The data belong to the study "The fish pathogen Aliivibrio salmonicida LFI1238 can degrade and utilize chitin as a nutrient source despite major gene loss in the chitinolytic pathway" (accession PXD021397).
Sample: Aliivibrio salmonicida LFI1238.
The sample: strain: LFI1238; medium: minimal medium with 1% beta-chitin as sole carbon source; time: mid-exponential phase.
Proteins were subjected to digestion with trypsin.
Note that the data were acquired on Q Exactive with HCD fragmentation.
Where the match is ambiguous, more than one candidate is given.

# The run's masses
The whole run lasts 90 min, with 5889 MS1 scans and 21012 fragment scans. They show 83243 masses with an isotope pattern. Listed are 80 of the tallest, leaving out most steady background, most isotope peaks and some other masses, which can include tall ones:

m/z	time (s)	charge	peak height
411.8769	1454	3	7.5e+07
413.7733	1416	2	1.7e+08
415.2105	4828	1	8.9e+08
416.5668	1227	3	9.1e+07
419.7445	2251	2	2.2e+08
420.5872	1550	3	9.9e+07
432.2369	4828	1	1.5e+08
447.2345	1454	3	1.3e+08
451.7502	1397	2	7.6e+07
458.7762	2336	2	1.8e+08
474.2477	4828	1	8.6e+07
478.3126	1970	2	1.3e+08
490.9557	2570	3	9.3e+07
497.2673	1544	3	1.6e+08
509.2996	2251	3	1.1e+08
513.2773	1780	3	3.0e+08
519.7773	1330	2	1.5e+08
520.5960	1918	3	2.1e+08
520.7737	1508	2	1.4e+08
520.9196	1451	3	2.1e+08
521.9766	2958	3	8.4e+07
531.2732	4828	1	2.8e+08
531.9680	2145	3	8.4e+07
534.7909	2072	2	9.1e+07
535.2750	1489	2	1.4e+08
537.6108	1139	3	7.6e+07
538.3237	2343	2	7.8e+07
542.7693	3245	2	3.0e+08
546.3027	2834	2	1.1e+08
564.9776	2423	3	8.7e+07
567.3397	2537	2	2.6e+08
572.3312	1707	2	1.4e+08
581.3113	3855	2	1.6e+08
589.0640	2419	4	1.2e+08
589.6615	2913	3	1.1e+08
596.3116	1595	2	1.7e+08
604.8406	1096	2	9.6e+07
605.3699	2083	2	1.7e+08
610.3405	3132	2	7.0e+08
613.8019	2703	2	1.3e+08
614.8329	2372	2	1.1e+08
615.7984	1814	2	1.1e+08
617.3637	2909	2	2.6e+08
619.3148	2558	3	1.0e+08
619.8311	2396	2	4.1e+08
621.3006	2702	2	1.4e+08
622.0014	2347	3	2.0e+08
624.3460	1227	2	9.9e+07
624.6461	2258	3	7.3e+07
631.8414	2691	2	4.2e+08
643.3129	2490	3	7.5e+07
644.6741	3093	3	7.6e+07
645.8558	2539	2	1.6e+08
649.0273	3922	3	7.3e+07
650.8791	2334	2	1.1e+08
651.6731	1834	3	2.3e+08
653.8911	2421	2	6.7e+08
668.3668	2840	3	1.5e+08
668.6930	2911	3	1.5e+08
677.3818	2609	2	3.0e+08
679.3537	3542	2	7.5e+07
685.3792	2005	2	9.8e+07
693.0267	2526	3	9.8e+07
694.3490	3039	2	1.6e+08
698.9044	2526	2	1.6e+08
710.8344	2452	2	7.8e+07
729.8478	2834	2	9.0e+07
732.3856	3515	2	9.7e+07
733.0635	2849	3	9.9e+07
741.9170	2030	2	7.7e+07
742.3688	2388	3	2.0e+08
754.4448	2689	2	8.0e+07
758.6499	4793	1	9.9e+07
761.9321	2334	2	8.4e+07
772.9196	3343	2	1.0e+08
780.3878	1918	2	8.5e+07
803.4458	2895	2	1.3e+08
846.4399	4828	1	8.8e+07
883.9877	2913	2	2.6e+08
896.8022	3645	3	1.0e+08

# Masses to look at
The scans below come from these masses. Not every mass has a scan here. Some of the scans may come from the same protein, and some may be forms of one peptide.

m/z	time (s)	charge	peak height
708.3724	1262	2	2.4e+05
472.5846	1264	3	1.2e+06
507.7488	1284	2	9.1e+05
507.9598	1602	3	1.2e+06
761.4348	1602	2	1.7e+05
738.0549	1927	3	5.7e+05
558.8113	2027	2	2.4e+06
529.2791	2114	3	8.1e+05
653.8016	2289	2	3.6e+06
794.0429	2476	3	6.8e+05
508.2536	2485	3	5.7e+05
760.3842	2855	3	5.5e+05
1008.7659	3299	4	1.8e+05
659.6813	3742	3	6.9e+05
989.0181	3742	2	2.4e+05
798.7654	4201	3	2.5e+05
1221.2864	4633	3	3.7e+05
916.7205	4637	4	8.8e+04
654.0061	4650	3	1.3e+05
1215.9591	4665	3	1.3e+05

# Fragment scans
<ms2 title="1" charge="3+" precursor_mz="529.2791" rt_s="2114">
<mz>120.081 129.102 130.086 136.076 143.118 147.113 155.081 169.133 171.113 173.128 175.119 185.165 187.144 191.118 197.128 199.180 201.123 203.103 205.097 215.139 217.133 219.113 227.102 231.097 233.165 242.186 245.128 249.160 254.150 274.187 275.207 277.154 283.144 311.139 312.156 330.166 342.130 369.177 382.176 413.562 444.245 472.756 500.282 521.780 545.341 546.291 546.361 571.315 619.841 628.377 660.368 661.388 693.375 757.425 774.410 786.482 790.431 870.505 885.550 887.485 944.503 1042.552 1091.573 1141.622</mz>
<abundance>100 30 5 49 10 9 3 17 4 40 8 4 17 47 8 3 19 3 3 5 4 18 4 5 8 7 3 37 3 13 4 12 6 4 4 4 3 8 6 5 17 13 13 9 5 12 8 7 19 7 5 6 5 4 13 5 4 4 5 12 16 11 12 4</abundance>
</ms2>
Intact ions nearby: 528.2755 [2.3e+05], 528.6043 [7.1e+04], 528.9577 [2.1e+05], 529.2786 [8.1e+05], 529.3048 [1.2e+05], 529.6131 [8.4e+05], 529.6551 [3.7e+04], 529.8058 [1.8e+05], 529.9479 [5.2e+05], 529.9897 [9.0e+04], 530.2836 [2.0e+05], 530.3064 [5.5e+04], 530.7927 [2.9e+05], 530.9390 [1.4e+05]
Explained peaks: 147.113 = y1 +K; 275.207 = y2 +K; 546.361 = y5 +GTL; 661.388 = y6 +D; 790.431 = y7 +E; 887.485 = y8 +P; 444.245 = y8^2; 944.503 = y9 +G; 472.756 = y9^2; 1091.573 = y10 +F; 546.291 = y10^2; 219.113 = b2 +AF; 382.176 = b3 +Y; 129.102 = y1-18; 130.086 = y1-17; 191.118 = a2; 155.081 = int(GP); 187.144 = int(TL-28); 197.128 = int(TL-18); 205.097 = int(FG); 215.139 = int(TL); 227.102 = int(PE); 242.186 = int(LK); 249.160 = int(YI-28); 277.154 = int(YI); 283.144 = int(FY-28); 311.139 = int(FY); 342.130 = int(PED); 120.081 = immonium F; 136.076 = immonium Y
Leading candidate: AFYIFGPEDGTLKK (prob. 99%)
Protein: RNA methyltransferase (VSAL_I1287, B6EK22)
Probably mixed in: SLFPVGDLEKPEVR [z=3] - 175.119 = y1; 201.123 = b2; 274.187 = y2; 500.282 = y4; 628.377 = y5; 757.425 = y6; 870.505 = y7; 1042.552 = y9; 1141.622 = y10

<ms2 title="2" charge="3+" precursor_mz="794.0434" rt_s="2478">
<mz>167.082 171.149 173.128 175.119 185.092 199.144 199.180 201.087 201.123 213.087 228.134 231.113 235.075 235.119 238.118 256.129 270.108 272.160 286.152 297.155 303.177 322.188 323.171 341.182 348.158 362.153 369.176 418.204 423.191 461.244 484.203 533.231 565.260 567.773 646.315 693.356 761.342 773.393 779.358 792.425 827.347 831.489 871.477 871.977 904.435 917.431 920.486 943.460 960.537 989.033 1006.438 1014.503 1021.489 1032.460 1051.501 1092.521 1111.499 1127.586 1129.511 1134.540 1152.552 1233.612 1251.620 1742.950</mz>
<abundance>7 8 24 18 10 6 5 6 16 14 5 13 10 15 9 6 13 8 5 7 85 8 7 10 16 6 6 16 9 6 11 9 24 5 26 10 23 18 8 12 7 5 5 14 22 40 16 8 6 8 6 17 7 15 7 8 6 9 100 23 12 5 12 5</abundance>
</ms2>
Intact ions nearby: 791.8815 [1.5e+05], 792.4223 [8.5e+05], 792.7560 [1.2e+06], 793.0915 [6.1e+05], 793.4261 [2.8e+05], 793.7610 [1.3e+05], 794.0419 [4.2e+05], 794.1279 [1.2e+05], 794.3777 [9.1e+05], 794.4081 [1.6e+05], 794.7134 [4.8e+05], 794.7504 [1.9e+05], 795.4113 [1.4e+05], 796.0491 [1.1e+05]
Explained peaks: 175.119 = y1 +R; 303.177 = y2 +Q; 418.204 = y3 +D; 533.231 = y4 +D; 646.315 = y5 +I; 761.342 = y6 +D; 917.431 = y8 +GV; 1032.460 = y9 +D; 1129.511 = y10 +P; 565.260 = y10^2; 773.393 = b7; 904.435 = b8 +M; 1051.501 = b9 +F; 1152.552 = b10 +T; 1251.620 = b11 +V; 286.152 = y2-17; 1111.499 = y10-18; 1134.540 = b10-18; 567.773 = b10-18^2; 1233.612 = b11-18; 173.128 = int(TV-28); 185.092 = int(PD-28); 201.123 = int(TV); 213.087 = int(PD); 270.108 = int(PDG); 297.155 = int(PAQ); 369.176 = int(VPDG); 484.203 = int(PDGVD)
Leading candidate: KPAQSNFMFTVPDGVDIDDQR (prob. 99%)
Protein: Outer-membrane lipoprotein carrier protein (lolA, B6ENN3)

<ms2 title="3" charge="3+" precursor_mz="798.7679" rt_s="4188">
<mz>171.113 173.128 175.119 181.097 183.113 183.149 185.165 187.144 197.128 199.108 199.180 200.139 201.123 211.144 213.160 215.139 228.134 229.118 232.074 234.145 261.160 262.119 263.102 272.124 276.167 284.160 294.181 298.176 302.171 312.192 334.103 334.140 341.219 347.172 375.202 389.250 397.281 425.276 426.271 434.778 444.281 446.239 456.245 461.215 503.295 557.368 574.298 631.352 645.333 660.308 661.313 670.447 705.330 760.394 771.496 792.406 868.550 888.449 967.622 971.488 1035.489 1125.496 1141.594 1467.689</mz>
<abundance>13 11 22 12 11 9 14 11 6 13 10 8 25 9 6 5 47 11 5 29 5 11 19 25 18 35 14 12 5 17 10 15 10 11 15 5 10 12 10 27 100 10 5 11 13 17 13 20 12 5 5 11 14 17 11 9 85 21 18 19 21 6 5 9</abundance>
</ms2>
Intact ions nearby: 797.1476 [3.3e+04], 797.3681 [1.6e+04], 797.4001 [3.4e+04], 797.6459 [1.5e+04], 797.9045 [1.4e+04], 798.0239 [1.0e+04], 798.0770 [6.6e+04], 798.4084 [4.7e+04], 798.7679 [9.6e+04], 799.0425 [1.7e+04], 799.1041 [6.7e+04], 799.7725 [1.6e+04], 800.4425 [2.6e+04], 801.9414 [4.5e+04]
Explained peaks: -
Leading candidate: unknown
Some peaks fit a peptide that may have been co-isolated: GVDLNLLTVFDAVM[Oxidation]QEQNITR [z=3] - 175.119 = y1; 272.124 = b3; 276.167 = y2; 389.250 = y3; 503.295 = y4; 631.352 = y5; 760.394 = y6; 888.449 = y7; 1035.489 = y8; 1467.689 = y12

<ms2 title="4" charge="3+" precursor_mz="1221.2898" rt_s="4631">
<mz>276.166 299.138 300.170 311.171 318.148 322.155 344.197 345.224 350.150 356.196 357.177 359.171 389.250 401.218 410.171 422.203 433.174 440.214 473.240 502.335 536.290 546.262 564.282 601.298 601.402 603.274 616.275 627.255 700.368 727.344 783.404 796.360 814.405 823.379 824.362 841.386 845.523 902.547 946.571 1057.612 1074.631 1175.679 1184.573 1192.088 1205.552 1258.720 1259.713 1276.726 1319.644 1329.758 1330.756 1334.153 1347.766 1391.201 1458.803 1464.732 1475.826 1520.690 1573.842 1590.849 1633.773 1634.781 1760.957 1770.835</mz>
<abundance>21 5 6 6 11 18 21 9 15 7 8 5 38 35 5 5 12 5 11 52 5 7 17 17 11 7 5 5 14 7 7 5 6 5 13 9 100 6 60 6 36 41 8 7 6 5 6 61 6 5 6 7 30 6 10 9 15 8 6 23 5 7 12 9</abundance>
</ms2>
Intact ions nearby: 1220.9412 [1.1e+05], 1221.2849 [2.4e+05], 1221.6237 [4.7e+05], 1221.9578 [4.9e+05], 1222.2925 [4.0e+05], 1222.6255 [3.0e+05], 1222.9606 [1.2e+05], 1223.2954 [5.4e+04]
Explained peaks: 276.166 = y2 +TR; 389.250 = y3 +L; 502.335 = y4 +L; 601.402 = y5 +V; 845.523 = y7 +PF; 946.571 = y8 +T; 1074.631 = y9 +Q; 1175.679 = y10 +T; 1276.726 = y11 +T; 1347.766 = y12 +A; 1475.826 = y13 +Q; 1590.849 = y14 +D; 1760.957 = y16 +GL; 401.218 = b3 +TLW; 564.282 = b4 +Y; 727.344 = b5 +Y; 841.386 = b6 +N; 1184.573 = b9 +PFV; 1057.612 = y9-17; 1258.720 = y11-18; 1329.758 = y12-18; 1458.803 = y13-17; 823.379 = b6-18; 824.362 = b6-17; 536.290 = a4; 300.170 = int(LW); 318.148 = int(LM[Oxidation]G); 322.155 = int(WY-28); 344.197 = int(PFV); 350.150 = int(WY); 357.177 = int(VEQ); 359.171 = int(NPF); 433.174 = int(M[Oxidation]GLD); 473.240 = int(PFVE); 601.298 = int(PFVEQ); 627.255 = int(WYYN); 700.368 = int(PFVEQV); 1259.713 = y11-18+i; 1330.756 = y12-18+i
Leading candidate: TLWYYNPFVEQVTLM[Oxidation]GLDQATTQTPFVLLTR (prob. 99%)
Protein: Outer-membrane lipoprotein carrier protein (lolA, B6ENN3)

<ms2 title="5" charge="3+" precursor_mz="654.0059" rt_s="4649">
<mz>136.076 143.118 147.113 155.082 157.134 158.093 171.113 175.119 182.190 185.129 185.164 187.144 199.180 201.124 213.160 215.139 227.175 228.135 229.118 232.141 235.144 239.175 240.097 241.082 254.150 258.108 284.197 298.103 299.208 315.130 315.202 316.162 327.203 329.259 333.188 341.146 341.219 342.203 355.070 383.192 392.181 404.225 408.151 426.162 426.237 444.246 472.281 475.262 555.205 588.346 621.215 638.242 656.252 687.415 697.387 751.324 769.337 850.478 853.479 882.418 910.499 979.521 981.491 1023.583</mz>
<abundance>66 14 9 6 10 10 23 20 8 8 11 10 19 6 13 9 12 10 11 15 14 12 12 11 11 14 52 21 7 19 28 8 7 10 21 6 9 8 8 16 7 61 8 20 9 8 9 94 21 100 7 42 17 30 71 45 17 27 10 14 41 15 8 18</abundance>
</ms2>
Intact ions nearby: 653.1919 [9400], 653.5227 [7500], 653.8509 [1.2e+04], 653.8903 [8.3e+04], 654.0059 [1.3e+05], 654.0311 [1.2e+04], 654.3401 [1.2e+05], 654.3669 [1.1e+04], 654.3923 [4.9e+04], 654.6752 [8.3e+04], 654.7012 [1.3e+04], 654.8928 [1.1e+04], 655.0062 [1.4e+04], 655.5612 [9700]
Explained peaks: 175.119 = y1 +R; 232.141 = y2 +G; 333.188 = y3 +T; 404.225 = y4 +A; 475.262 = y5 +A; 588.346 = y6 +L; 687.415 = y7 +V; 850.478 = y8 +Y; 979.521 = y9 +E; 298.103 = b3 +[Gln->pyro-Glu]-QGE; 426.162 = b4 +Q; 555.205 = b5 +E; 656.252 = b6 +T; 769.337 = b7 +I; 882.418 = b8 +L; 981.491 = b9 +V; 158.093 = y1-17; 316.162 = y3-17; 408.151 = b4-18; 638.242 = b6-18; 751.324 = b7-18; 157.134 = int(LA-28); 185.129 = int(LA); 185.164 = int(LV-28); 187.144 = int(TI-28); 199.180 = int(IL-28); 201.124 = int(VE-28); 213.160 = int(LV); 215.139 = int(TI); 227.175 = int(IL); 229.118 = int(VE); 240.097 = int(EQ-18); 258.108 = int(EQ); 315.130 = int(GEQ); 342.203 = int(LVE); 392.181 = int(VEY); 136.076 = immonium Y
Leading candidate: [Gln->pyro-Glu]-QGEQETILVEYVLAATGR (prob. 99%)
Protein: Dihydrolipoyl dehydrogenase (Dihydrolipoamide dehydrogenase) (VSAL_I2712, B6EM33)
Probably mixed in: GLLLGGVPGVEPAK [z=2] - 147.113 = y1; 171.113 = b2; 284.197 = b3; 315.202 = y3; 444.246 = y4; 697.387 = y7; 853.479 = y9; 910.499 = y10; 1023.583 = y11

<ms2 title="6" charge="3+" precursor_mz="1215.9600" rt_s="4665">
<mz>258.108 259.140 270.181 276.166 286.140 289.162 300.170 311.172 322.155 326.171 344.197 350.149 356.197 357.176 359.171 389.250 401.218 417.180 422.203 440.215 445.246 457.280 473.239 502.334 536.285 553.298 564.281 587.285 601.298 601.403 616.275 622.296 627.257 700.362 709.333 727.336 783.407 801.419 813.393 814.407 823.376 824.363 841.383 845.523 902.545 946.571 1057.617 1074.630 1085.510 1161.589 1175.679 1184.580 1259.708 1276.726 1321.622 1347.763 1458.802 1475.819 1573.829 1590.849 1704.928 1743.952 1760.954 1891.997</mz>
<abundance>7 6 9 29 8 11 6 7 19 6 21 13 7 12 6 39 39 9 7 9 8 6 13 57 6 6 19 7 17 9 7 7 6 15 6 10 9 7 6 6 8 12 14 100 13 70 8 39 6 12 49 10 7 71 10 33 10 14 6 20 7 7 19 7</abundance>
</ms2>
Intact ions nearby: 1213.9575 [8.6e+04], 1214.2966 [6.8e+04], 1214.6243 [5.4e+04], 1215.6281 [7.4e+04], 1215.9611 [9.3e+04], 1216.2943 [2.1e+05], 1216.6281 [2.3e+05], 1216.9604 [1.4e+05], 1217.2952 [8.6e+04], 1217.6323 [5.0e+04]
Relative to scan 4, this peptide measures about 15.99 Da lighter. Recurring here: that scan's y8, y9, y10, y11, y12, y13, y14 and y16.
Explained peaks: 276.166 = y2 +TR; 389.250 = y3 +L; 502.334 = y4 +L; 601.403 = y5 +V; 845.523 = y7 +PF; 946.571 = y8 +T; 1074.630 = y9 +Q; 1175.679 = y10 +T; 1276.726 = y11 +T; 1347.763 = y12 +A; 1475.819 = y13 +Q; 1590.849 = y14 +D; 1760.954 = y16 +GL; 1891.997 = y17 +M; 401.218 = b3 +TLW; 564.281 = b4 +Y; 841.383 = b6 +YN; 1085.510 = b8 +PF; 1184.580 = b9 +V; 259.140 = y2-17; 1259.708 = y11-17; 1458.802 = y13-17; 1573.829 = y14-17; 709.333 = b5-18; 823.376 = b6-18; 824.363 = b6-17; 536.285 = a4; 813.393 = a6; 258.108 = int(EQ); 286.140 = int(GLD); 300.170 = int(LW); 322.155 = int(WY-28); 344.197 = int(PFV); 350.149 = int(WY); 357.176 = int(VEQ); 359.171 = int(NPF); 417.180 = int(MGLD); 445.246 = int(VTLM); 457.280 = int(PFVL); 473.239 = int(PFVE); 601.298 = int(PFVEQ); 627.257 = int(WYYN); 700.362 = int(PFVEQV)
Leading candidate: TLWYYNPFVEQVTLMGLDQATTQTPFVLLTR (prob. 99%)
Protein: Outer-membrane lipoprotein carrier protein (lolA, B6ENN3)

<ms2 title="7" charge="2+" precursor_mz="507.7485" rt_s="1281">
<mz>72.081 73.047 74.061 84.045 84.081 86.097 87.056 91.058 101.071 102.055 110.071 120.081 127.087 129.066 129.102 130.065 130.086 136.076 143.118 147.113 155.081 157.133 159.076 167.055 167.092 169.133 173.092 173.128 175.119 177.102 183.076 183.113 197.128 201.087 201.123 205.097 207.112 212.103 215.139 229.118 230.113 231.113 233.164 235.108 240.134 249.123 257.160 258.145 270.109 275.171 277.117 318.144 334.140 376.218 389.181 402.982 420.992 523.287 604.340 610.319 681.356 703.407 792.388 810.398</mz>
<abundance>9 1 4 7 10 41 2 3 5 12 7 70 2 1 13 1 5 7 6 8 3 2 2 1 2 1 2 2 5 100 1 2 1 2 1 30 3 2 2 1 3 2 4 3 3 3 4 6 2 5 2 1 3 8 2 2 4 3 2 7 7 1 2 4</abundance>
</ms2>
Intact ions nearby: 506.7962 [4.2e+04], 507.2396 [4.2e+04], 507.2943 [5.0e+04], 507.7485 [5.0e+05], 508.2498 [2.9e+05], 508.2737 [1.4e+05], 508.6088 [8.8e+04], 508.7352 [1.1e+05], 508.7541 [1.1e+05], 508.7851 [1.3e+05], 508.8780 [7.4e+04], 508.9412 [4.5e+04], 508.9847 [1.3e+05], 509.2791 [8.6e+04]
Explained peaks: 147.113 = y1 +K; 275.171 = y2 +Q; 376.218 = y3 +T; 523.287 = y4 +F; 610.319 = y5 +S; 681.356 = y6 +A; 810.398 = y7 +E; 205.097 = b2 +GF; 334.140 = b3 +E; 129.102 = y1-18; 130.086 = y1-17; 257.160 = y2-18; 258.145 = y2-17; 792.388 = y7-18; 177.102 = a2; 159.076 = int(AS); 173.092 = int(EA-28); 183.076 = int(EA-18); 201.087 = int(EA); 207.112 = int(SF-28); 212.103 = int(TQ-18); 230.113 = int(TQ); 231.113 = int(FT-18); 235.108 = int(SF); 249.123 = int(FT); 277.117 = int(FE); 74.061 = immonium T; 84.045 = immonium E-18; 84.081 = immonium K-17; 101.071 = immonium Q; 102.055 = immonium E; 120.081 = immonium F
Leading candidate: GFEASFTQK (prob. 99%)
Protein: Outer-membrane lipoprotein carrier protein (lolA, B6ENN3)

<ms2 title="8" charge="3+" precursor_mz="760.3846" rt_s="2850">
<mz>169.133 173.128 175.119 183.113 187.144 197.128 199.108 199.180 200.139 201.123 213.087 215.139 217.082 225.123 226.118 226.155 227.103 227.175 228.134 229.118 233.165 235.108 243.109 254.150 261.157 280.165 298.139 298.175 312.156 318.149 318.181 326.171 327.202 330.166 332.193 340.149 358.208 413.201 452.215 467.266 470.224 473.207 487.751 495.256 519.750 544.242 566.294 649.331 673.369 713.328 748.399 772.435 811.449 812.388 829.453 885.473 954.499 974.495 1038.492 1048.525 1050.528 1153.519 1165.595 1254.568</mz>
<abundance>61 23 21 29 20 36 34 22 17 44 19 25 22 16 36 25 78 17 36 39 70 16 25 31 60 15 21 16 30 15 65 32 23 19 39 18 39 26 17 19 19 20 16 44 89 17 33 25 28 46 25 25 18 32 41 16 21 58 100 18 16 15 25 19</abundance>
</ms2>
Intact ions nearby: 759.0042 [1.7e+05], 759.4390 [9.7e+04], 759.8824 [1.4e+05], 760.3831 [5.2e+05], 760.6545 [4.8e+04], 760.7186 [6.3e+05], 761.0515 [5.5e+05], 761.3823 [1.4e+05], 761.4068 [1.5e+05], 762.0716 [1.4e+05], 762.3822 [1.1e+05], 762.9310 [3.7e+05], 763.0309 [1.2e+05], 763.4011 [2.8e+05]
Explained peaks: 332.193 = y3 +ANK; 495.256 = y4 +Y; 566.294 = y5 +A; 713.328 = y6 +M[Oxidation]; 1038.492 = y9 +PEV; 519.750 = y9^2; 1153.519 = y10 +D; 1254.568 = y11 +T; 261.157 = b2 +LF; 318.181 = b3 +G; 673.369 = b7; 772.435 = b8 +V; 829.453 = b9 +G; 649.331 = y6-64; 748.399 = y7-64; 974.495 = y9-64; 487.751 = y9-64^2; 811.449 = b9-18; 233.165 = a2; 228.134 = int(GLG); 243.109 = int(GGQ); 254.150 = int(VGP); 280.165 = int(PVT-18); 298.175 = int(PVT); 318.149 = int(VM[Oxidation]A); 326.171 = int(PEV); 413.201 = int(PVTD); 473.207 = int(PEVM[Oxidation]); 544.242 = int(PEVM[Oxidation]A)
Leading candidate: LFGLGGQVGPVTDPEVM[Oxidation]AYANK (prob. 99%)
Protein: Dihydrolipoyl dehydrogenase (Dihydrolipoamide dehydrogenase) (VSAL_I2712, B6EM33)

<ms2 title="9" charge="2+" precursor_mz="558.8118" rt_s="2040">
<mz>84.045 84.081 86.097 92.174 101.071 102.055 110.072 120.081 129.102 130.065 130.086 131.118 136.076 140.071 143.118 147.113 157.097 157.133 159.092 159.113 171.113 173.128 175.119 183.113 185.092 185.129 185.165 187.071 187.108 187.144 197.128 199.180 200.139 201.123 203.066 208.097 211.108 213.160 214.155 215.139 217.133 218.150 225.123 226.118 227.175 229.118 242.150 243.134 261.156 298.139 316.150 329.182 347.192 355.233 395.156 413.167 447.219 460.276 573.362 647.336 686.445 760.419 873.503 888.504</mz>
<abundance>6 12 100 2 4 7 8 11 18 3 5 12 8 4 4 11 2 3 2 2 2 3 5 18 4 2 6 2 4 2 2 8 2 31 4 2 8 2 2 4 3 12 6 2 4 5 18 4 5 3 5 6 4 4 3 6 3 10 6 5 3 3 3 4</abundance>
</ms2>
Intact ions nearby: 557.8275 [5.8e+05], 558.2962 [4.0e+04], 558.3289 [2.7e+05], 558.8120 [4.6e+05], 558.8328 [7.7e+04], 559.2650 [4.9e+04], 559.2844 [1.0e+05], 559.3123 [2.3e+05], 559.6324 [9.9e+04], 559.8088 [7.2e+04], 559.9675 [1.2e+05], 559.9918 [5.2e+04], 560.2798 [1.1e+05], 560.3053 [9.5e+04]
Explained peaks: 147.113 = y1 +K; 218.150 = y2 +A; 347.192 = y3 +E; 460.276 = y4 +L; 573.362 = y5 +I; 686.445 = y6 +L; 888.504 = y8 +SD; 229.118 = b2 +EV; 316.150 = b3 +S; 129.102 = y1-18; 130.086 = y1-17; 200.139 = y2-18; 329.182 = y3-18; 211.108 = b2-18; 298.139 = b3-18; 413.167 = b4-18; 102.055 = a1; 201.123 = a2; 159.113 = int(VS-28); 187.108 = int(VS); 199.180 = int(LI-28); 203.066 = int(SD); 215.139 = int(LE-28); 225.123 = int(LE-18); 227.175 = int(LI); 243.134 = int(LE); 84.045 = immonium E-18; 84.081 = immonium K-17; 86.097 = immonium L/I
Leading candidate: EVSDLILEAK (prob. 99%)
Protein: 3-deoxy-D-manno-octulosonate 8-phosphate phosphatase KdsC (kdsC, B6EMA6)
Probably mixed in: LQLISLGENK [z=2] - 242.150 = b2; 261.156 = y2; 355.233 = b3; 447.219 = y4; 647.336 = y6; 760.419 = y7; 873.503 = y8

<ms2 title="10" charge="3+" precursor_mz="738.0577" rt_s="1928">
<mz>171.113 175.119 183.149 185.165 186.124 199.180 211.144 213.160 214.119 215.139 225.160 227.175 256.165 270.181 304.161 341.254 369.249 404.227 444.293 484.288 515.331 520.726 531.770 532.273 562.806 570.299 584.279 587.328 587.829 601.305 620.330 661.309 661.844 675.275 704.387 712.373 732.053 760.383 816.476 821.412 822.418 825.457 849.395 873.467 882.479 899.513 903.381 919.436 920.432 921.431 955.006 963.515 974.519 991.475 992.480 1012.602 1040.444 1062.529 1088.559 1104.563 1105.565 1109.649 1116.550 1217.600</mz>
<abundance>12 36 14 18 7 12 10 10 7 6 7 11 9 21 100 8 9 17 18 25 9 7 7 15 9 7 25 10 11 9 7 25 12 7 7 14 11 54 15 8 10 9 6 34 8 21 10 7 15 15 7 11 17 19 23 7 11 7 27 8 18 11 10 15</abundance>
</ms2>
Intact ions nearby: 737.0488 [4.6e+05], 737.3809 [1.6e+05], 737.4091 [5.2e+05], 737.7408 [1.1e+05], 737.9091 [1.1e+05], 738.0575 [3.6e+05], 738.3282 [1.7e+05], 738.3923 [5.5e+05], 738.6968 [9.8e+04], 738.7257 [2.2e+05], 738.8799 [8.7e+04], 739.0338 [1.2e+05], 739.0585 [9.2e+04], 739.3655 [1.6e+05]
Explained peaks: 175.119 = y1 +R; 304.161 = y2 +E; 532.273 = y4 +LD; 661.309 = y5 +E; 760.383 = y6 +V; 873.467 = y7 +L; 974.519 = y8 +T; 1088.559 = y9 +N; 1217.600 = y10 +E; 584.279 = b5; 712.373 = b6 +K; 825.457 = b7 +L; 882.479 = b8 +G; 562.806 = b10^2 +LE; 955.006 = b17^2; 404.227 = b7-18^2; 661.844 = b12-17^2; 732.053 = parent-18^3; 171.113 = int(LG); 185.165 = int(LV-28); 213.160 = int(LV); 215.139 = int(TL)
Leading candidate: RPNTDKLGLENTLVELDER (prob. 99%)
Protein: Dihydrolipoyl dehydrogenase (Dihydrolipoamide dehydrogenase) (VSAL_I2712, B6EM33)

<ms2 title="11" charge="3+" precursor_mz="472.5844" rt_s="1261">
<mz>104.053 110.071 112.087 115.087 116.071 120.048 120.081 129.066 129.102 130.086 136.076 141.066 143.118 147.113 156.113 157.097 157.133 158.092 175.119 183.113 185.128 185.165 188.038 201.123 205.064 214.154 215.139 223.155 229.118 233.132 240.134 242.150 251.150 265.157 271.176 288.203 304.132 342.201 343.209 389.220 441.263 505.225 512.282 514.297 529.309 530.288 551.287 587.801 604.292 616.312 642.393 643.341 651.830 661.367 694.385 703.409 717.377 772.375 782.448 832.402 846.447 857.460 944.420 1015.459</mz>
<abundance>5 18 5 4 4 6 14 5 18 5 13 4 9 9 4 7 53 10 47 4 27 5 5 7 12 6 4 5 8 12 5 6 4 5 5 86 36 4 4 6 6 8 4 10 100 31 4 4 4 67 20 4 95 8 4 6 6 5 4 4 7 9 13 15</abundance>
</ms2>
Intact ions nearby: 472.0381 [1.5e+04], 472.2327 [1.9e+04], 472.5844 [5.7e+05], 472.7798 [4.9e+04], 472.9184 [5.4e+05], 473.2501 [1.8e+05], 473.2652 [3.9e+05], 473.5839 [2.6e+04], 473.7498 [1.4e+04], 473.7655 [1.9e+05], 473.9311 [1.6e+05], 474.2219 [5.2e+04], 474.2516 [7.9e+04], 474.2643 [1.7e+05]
Explained peaks: 175.119 = y1 +R; 288.203 = y2 +I; 514.297 = y4 +PE; 661.367 = y5 +F; 530.288 = y9^2; 587.801 = y10^2 +D; 616.312 = y11^2 +G; 651.830 = y12^2 +A; 185.128 = b2 +IA; 242.150 = b3 +G; 158.092 = y1-17; 271.176 = y2-17; 857.460 = y7-17; 157.133 = a2; 214.154 = a3; 129.066 = int(AG); 112.087 = immonium R-17; 120.081 = immonium F
Leading candidate: IAGDNAGRFPEIR (prob. 99%)
Protein: Dihydrolipoyl dehydrogenase (Dihydrolipoamide dehydrogenase) (VSAL_I2712, B6EM33)
Probably mixed in: VGM[Oxidation]IPASVR [z=2] - 157.097 = b2; 304.132 = b3; 529.309 = y5; 642.393 = y6; 846.447 = y8

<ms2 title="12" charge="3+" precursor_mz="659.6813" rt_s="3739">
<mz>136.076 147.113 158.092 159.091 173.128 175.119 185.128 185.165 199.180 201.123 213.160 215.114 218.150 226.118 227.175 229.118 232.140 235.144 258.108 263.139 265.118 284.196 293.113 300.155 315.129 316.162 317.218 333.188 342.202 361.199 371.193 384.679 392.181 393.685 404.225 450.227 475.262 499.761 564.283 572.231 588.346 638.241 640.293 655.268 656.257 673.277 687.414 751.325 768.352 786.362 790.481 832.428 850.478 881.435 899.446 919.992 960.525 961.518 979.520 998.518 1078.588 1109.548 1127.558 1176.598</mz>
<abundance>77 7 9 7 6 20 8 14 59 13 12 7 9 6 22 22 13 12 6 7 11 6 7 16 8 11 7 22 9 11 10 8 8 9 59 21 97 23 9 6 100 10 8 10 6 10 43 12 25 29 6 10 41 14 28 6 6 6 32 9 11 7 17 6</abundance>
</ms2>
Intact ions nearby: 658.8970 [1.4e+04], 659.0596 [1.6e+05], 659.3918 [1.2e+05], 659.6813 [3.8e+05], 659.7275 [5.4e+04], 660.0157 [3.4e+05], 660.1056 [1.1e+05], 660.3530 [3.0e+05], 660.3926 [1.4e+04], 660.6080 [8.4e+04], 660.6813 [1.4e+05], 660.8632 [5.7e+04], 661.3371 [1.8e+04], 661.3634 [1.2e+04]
Compared with scan 5, the neutral mass is about 17.03 Da heavier. The peaks in common include scan 5's y2, y3, y4, y5, y6, y7, y8 and y9. Shifted by that mass: that scan's b3 to 315.129, b5 to 572.231, b6 to 673.277, b7 to 786.362, b8 to 899.446.
Explained peaks: 175.119 = y1 +R; 232.140 = y2 +G; 333.188 = y3 +T; 404.225 = y4 +A; 475.262 = y5 +A; 588.346 = y6 +L; 687.414 = y7 +V; 850.478 = y8 +Y; 979.520 = y9 +E; 1078.588 = y10 +V; 315.129 = b3 +QGE; 572.231 = b5 +QE; 673.277 = b6 +T; 786.362 = b7 +I; 899.446 = b8 +L; 998.518 = b9 +V; 1127.558 = b10 +E; 215.114 = y2-17; 316.162 = y3-17; 961.518 = y9-18; 655.268 = b6-18; 656.257 = b6-17; 768.352 = b7-18; 881.435 = b8-18; 1109.548 = b10-18; 158.092 = a2; 185.128 = int(LA); 185.165 = int(LV-28); 199.180 = int(IL-28); 201.123 = int(VE-28); 213.160 = int(LV); 227.175 = int(IL); 229.118 = int(VE); 235.144 = int(YV-28); 258.108 = int(EQ); 263.139 = int(YV); 265.118 = int(EY-28); 284.196 = int(VLA); 293.113 = int(EY); 342.202 = int(LVE); 392.181 = int(VEY); 136.076 = immonium Y
Leading candidate: QGEQETILVEYVLAATGR (prob. 99%)
Protein: Dihydrolipoyl dehydrogenase (Dihydrolipoamide dehydrogenase) (VSAL_I2712, B6EM33)

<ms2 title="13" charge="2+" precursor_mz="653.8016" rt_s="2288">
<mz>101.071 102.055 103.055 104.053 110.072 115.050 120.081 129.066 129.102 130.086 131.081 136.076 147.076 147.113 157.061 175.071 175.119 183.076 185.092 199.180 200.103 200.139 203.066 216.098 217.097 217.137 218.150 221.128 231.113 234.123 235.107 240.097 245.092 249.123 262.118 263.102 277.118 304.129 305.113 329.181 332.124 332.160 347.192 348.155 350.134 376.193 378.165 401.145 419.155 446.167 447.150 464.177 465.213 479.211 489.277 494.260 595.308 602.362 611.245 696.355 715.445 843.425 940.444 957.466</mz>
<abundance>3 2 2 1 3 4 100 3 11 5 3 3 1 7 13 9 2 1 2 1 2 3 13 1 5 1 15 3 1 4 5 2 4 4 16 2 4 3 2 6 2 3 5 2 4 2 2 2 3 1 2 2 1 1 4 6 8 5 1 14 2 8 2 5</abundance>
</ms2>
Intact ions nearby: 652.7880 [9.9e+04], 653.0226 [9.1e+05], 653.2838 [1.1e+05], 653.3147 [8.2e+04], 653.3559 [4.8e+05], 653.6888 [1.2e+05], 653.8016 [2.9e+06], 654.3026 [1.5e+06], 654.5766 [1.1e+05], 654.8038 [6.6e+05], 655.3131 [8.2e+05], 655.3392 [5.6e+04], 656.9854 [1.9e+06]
Explained peaks: 147.113 = y1 +K; 218.150 = y2 +A; 347.192 = y3 +E; 494.260 = y4 +F; 595.308 = y5 +T; 696.355 = y6 +T; 843.425 = y7 +F; 957.466 = y8 +N; 203.066 = b2 +SD; 350.134 = b3 +F; 464.177 = b4 +N; 611.245 = b5 +F; 129.102 = y1-18; 130.086 = y1-17; 200.139 = y2-18; 329.181 = y3-18; 940.444 = y8-17; 332.124 = b3-18; 446.167 = b4-18; 447.150 = b4-17; 175.071 = a2; 221.128 = int(FT-28); 231.113 = int(FT-18); 234.123 = int(FN-28); 235.107 = int(DF-28); 249.123 = int(FT); 262.118 = int(FN); 263.102 = int(DF); 277.118 = int(FE); 348.155 = int(FEA); 378.165 = int(TFE); 479.211 = int(TTFE); 102.055 = immonium E; 120.081 = immonium F
Leading candidate: SDFNFTTFEAK (prob. 99%)
Protein: Outer-membrane lipoprotein carrier protein (lolA, B6ENN3)

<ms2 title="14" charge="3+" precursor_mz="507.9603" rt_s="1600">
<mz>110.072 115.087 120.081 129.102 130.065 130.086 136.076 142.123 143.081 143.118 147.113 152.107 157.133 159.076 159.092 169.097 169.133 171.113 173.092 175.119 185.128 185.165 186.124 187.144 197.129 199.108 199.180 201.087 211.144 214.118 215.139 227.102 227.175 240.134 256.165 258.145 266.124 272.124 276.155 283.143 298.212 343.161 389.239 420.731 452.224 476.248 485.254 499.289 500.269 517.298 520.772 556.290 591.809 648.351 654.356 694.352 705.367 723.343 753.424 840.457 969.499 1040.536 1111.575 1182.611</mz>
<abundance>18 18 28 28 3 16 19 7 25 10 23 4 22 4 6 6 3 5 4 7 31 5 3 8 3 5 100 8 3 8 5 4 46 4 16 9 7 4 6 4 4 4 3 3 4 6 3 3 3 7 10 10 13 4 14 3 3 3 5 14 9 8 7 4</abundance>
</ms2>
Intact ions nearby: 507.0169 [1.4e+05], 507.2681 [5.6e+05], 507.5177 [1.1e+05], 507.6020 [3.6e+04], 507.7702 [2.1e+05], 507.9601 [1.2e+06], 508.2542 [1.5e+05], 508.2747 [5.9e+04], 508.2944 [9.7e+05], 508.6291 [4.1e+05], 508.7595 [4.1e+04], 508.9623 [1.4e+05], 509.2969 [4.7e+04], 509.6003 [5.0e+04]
Explained peaks: 147.113 = y1 +K; 276.155 = y2 +E; 389.239 = y3 +I; 517.298 = y4 +Q; 654.356 = y5 +H; 753.424 = y6 +V; 840.457 = y7 +S; 420.731 = y7^2; 969.499 = y8 +E; 485.254 = y8^2; 1040.536 = y9 +A; 520.772 = y9^2; 1111.575 = y10 +A; 556.290 = y10^2; 1182.611 = y11 +A; 591.809 = y11^2; 648.351 = y12^2 +I; 227.175 = b2 +LL; 129.102 = y1-18; 130.086 = y1-17; 258.145 = y2-18; 499.289 = y4-18; 500.269 = y4-17; 476.248 = y8-18^2; 199.180 = a2; 115.087 = int(AA-28); 143.081 = int(AA); 157.133 = int(IA-28); 173.092 = int(AE-28); 185.128 = int(IA); 201.087 = int(AE); 214.118 = int(AAA); 256.165 = int(IAA); 266.124 = int(HQ); 272.124 = int(AAE); 298.212 = int(LIA); 343.161 = int(AAAE); 452.224 = int(SVHQ); 110.072 = immonium H
Leading candidate: LLIAAAESVHQIEK (prob. 99%)
Protein: Dihydrolipoyl dehydrogenase (Dihydrolipoamide dehydrogenase) (VSAL_I2712, B6EM33)

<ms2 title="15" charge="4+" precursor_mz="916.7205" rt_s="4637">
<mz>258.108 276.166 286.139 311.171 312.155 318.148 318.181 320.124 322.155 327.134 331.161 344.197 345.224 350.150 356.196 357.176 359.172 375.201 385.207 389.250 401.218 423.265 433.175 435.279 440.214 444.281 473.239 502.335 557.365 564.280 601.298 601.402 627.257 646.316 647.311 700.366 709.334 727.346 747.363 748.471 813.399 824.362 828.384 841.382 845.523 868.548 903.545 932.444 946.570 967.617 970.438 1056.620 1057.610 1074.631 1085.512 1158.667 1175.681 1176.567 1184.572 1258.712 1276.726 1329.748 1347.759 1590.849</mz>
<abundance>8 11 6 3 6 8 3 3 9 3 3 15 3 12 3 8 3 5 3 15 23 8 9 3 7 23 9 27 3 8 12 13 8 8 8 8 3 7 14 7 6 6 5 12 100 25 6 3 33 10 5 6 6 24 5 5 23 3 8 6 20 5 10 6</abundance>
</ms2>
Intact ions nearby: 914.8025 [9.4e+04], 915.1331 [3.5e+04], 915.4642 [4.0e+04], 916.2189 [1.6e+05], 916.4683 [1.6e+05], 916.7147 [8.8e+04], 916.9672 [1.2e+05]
Explained peaks: 276.166 = y2 +TR; 389.250 = y3 +L; 502.335 = y4 +L; 601.402 = y5 +V; 748.471 = y6 +F; 845.523 = y7 +P; 423.265 = y7^2; 946.570 = y8 +T; 1074.631 = y9 +Q; 1175.681 = y10 +T; 1276.726 = y11 +T; 1347.759 = y12 +A; 1590.849 = y14 +DQ; 401.218 = b3 +TLW; 564.280 = b4 +Y; 727.346 = b5 +Y; 841.382 = b6 +N; 1085.512 = b8 +PF; 1184.572 = b9 +V; 1056.620 = y9-18; 1057.610 = y9-17; 1258.712 = y11-18; 1329.748 = y12-18; 709.334 = b5-18; 824.362 = b6-17; 258.108 = int(EQ); 286.139 = int(GLD); 318.148 = int(LM[Oxidation]G); 322.155 = int(WY-28); 327.134 = int(YY); 331.161 = int(TTQ); 344.197 = int(PFV); 350.150 = int(WY); 357.176 = int(VEQ); 359.172 = int(NPF); 433.175 = int(M[Oxidation]GLD); 473.239 = int(PFVE); 601.298 = int(PFVEQ); 627.257 = int(WYYN); 700.366 = int(PFVEQV)
Leading candidate: TLWYYNPFVEQVTLM[Oxidation]GLDQATTQTPFVLLTR at M+2 (prob. 90%) / TLWYYNPFVEQ[Deamidated]VTLM[Oxidation]GLDQATTQTPFVLLTR at M+1 (prob. 5%)
Protein: Outer-membrane lipoprotein carrier protein (lolA, B6ENN3)

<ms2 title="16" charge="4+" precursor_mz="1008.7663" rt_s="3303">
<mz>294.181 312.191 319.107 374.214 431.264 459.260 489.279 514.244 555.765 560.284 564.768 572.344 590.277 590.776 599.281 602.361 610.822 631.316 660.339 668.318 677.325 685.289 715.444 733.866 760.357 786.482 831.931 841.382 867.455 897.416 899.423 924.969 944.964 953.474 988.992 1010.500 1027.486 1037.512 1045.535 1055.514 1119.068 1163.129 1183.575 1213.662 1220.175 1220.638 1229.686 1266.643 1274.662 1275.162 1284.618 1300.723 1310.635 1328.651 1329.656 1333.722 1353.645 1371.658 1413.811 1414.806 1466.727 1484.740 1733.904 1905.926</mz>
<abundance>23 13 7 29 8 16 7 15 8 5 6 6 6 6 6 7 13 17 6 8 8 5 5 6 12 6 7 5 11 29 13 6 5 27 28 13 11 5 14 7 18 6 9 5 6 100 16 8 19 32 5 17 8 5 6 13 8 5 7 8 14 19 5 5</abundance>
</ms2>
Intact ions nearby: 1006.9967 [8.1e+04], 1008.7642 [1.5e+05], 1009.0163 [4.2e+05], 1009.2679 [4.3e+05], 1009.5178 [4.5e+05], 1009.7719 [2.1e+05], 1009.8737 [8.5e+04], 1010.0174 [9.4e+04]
Explained peaks: 374.214 = y3 +QAR; 560.284 = y5 +AD; 631.316 = y6 +A; 760.357 = y7 +E; 897.416 = y8 +H; 1010.500 = y9 +L; 1220.638 = y11 +PL; 610.822 = y11^2; 1333.722 = y12 +L; 831.931 = y15^2 +SNQ; 1733.904 = y16 +A; 867.455 = y16^2; 924.969 = y17^2 +D; 1905.926 = y18 +G; 953.474 = y18^2; 988.992 = y19^2 +A; 1045.535 = y20^2 +I; 1119.068 = y21^2 +F; 1274.662 = y24^2 +PTI; 841.382 = b8; 1055.514 = b10 +TL; 1183.575 = b11 +Q; 1284.618 = b12 +T; 1371.658 = b13 +S; 1484.740 = b14 +L; 944.964 = y18-17^2; 1037.512 = b10-18; 1353.645 = b13-18; 677.325 = b13-18^2; 1466.727 = b14-18; 733.866 = b14-18^2; 294.181 = int(LPT-18); 312.191 = int(LPT); 459.260 = int(PTIF); 572.344 = int(PTIFI); 685.289 = int(PTADHY); 1275.162 = y24^2+i
Leading candidate: GVPTADHYTLQTSLPTIFIAGDASNQLPLLHEAADQAR (prob. 99%)
Protein: Dihydrolipoyl dehydrogenase (Dihydrolipoamide dehydrogenase) (VSAL_I2712, B6EM33)
Probably mixed in: GVGENFLASDQLALLNVTR [z=2] - 489.279 = y4; 602.361 = y5; 715.444 = y6; 786.482 = y7; 1229.686 = y11; 1300.723 = y12; 1413.811 = y13

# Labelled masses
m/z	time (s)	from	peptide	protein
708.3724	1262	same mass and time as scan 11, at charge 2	IAGDNAGRFPEIR	Dihydrolipoyl dehydrogenase (Dihydrolipoamide dehydrogenase) (B6EM33)
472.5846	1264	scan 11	IAGDNAGRFPEIR	Dihydrolipoyl dehydrogenase (Dihydrolipoamide dehydrogenase) (B6EM33)
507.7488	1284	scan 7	GFEASFTQK	lolA
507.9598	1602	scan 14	LLIAAAESVHQIEK	Dihydrolipoyl dehydrogenase (Dihydrolipoamide dehydrogenase) (B6EM33)
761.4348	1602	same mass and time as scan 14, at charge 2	LLIAAAESVHQIEK	Dihydrolipoyl dehydrogenase (Dihydrolipoamide dehydrogenase) (B6EM33)
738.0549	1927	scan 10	RPNTDKLGLENTLVELDER	Dihydrolipoyl dehydrogenase (Dihydrolipoamide dehydrogenase) (B6EM33)
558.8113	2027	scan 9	EVSDLILEAK	kdsC
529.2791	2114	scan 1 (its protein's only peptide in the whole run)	AFYIFGPEDGTLKK	RNA methyltransferase (B6EK22) (rests on one peptide)
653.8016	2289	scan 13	SDFNFTTFEAK	lolA
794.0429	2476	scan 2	KPAQSNFMFTVPDGVDIDDQR	lolA
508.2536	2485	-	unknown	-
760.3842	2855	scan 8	LFGLGGQVGPVTDPEVM[Oxidation]AYANK	Dihydrolipoyl dehydrogenase (Dihydrolipoamide dehydrogenase) (B6EM33)
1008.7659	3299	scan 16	GVPTADHYTLQTSLPTIFIAGDASNQLPLLHEAADQAR	Dihydrolipoyl dehydrogenase (Dihydrolipoamide dehydrogenase) (B6EM33)
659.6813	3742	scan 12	QGEQETILVEYVLAATGR	Dihydrolipoyl dehydrogenase (Dihydrolipoamide dehydrogenase) (B6EM33)
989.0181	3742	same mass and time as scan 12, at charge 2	QGEQETILVEYVLAATGR	Dihydrolipoyl dehydrogenase (Dihydrolipoamide dehydrogenase) (B6EM33)
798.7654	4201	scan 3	unknown	-
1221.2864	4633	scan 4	TLWYYNPFVEQVTLM[Oxidation]GLDQATTQTPFVLLTR	lolA
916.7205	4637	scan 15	TLWYYNPFVEQVTLM[Oxidation]GLDQATTQTPFVLLTR at M+2	lolA
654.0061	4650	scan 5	[Gln->pyro-Glu]-QGEQETILVEYVLAATGR	Dihydrolipoyl dehydrogenase (Dihydrolipoamide dehydrogenase) (B6EM33)
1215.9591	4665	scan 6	TLWYYNPFVEQVTLMGLDQATTQTPFVLLTR	lolA

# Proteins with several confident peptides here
- Scans 2, 4, 6, 7, 13 and 15: 4 peptides of Outer-membrane lipoprotein carrier protein (lolA, B6ENN3). These scans cover residues 32-40, 82-112 and 167-198 of its 198 residues.
- Scans 5, 8, 10, 11, 12, 14 and 16: 6 peptides of Dihydrolipoyl dehydrogenase (Dihydrolipoamide dehydrogenase) (VSAL_I2712, B6EM33). These scans cover residues 53-66, 200-221 and 258-345 of its 488 residues.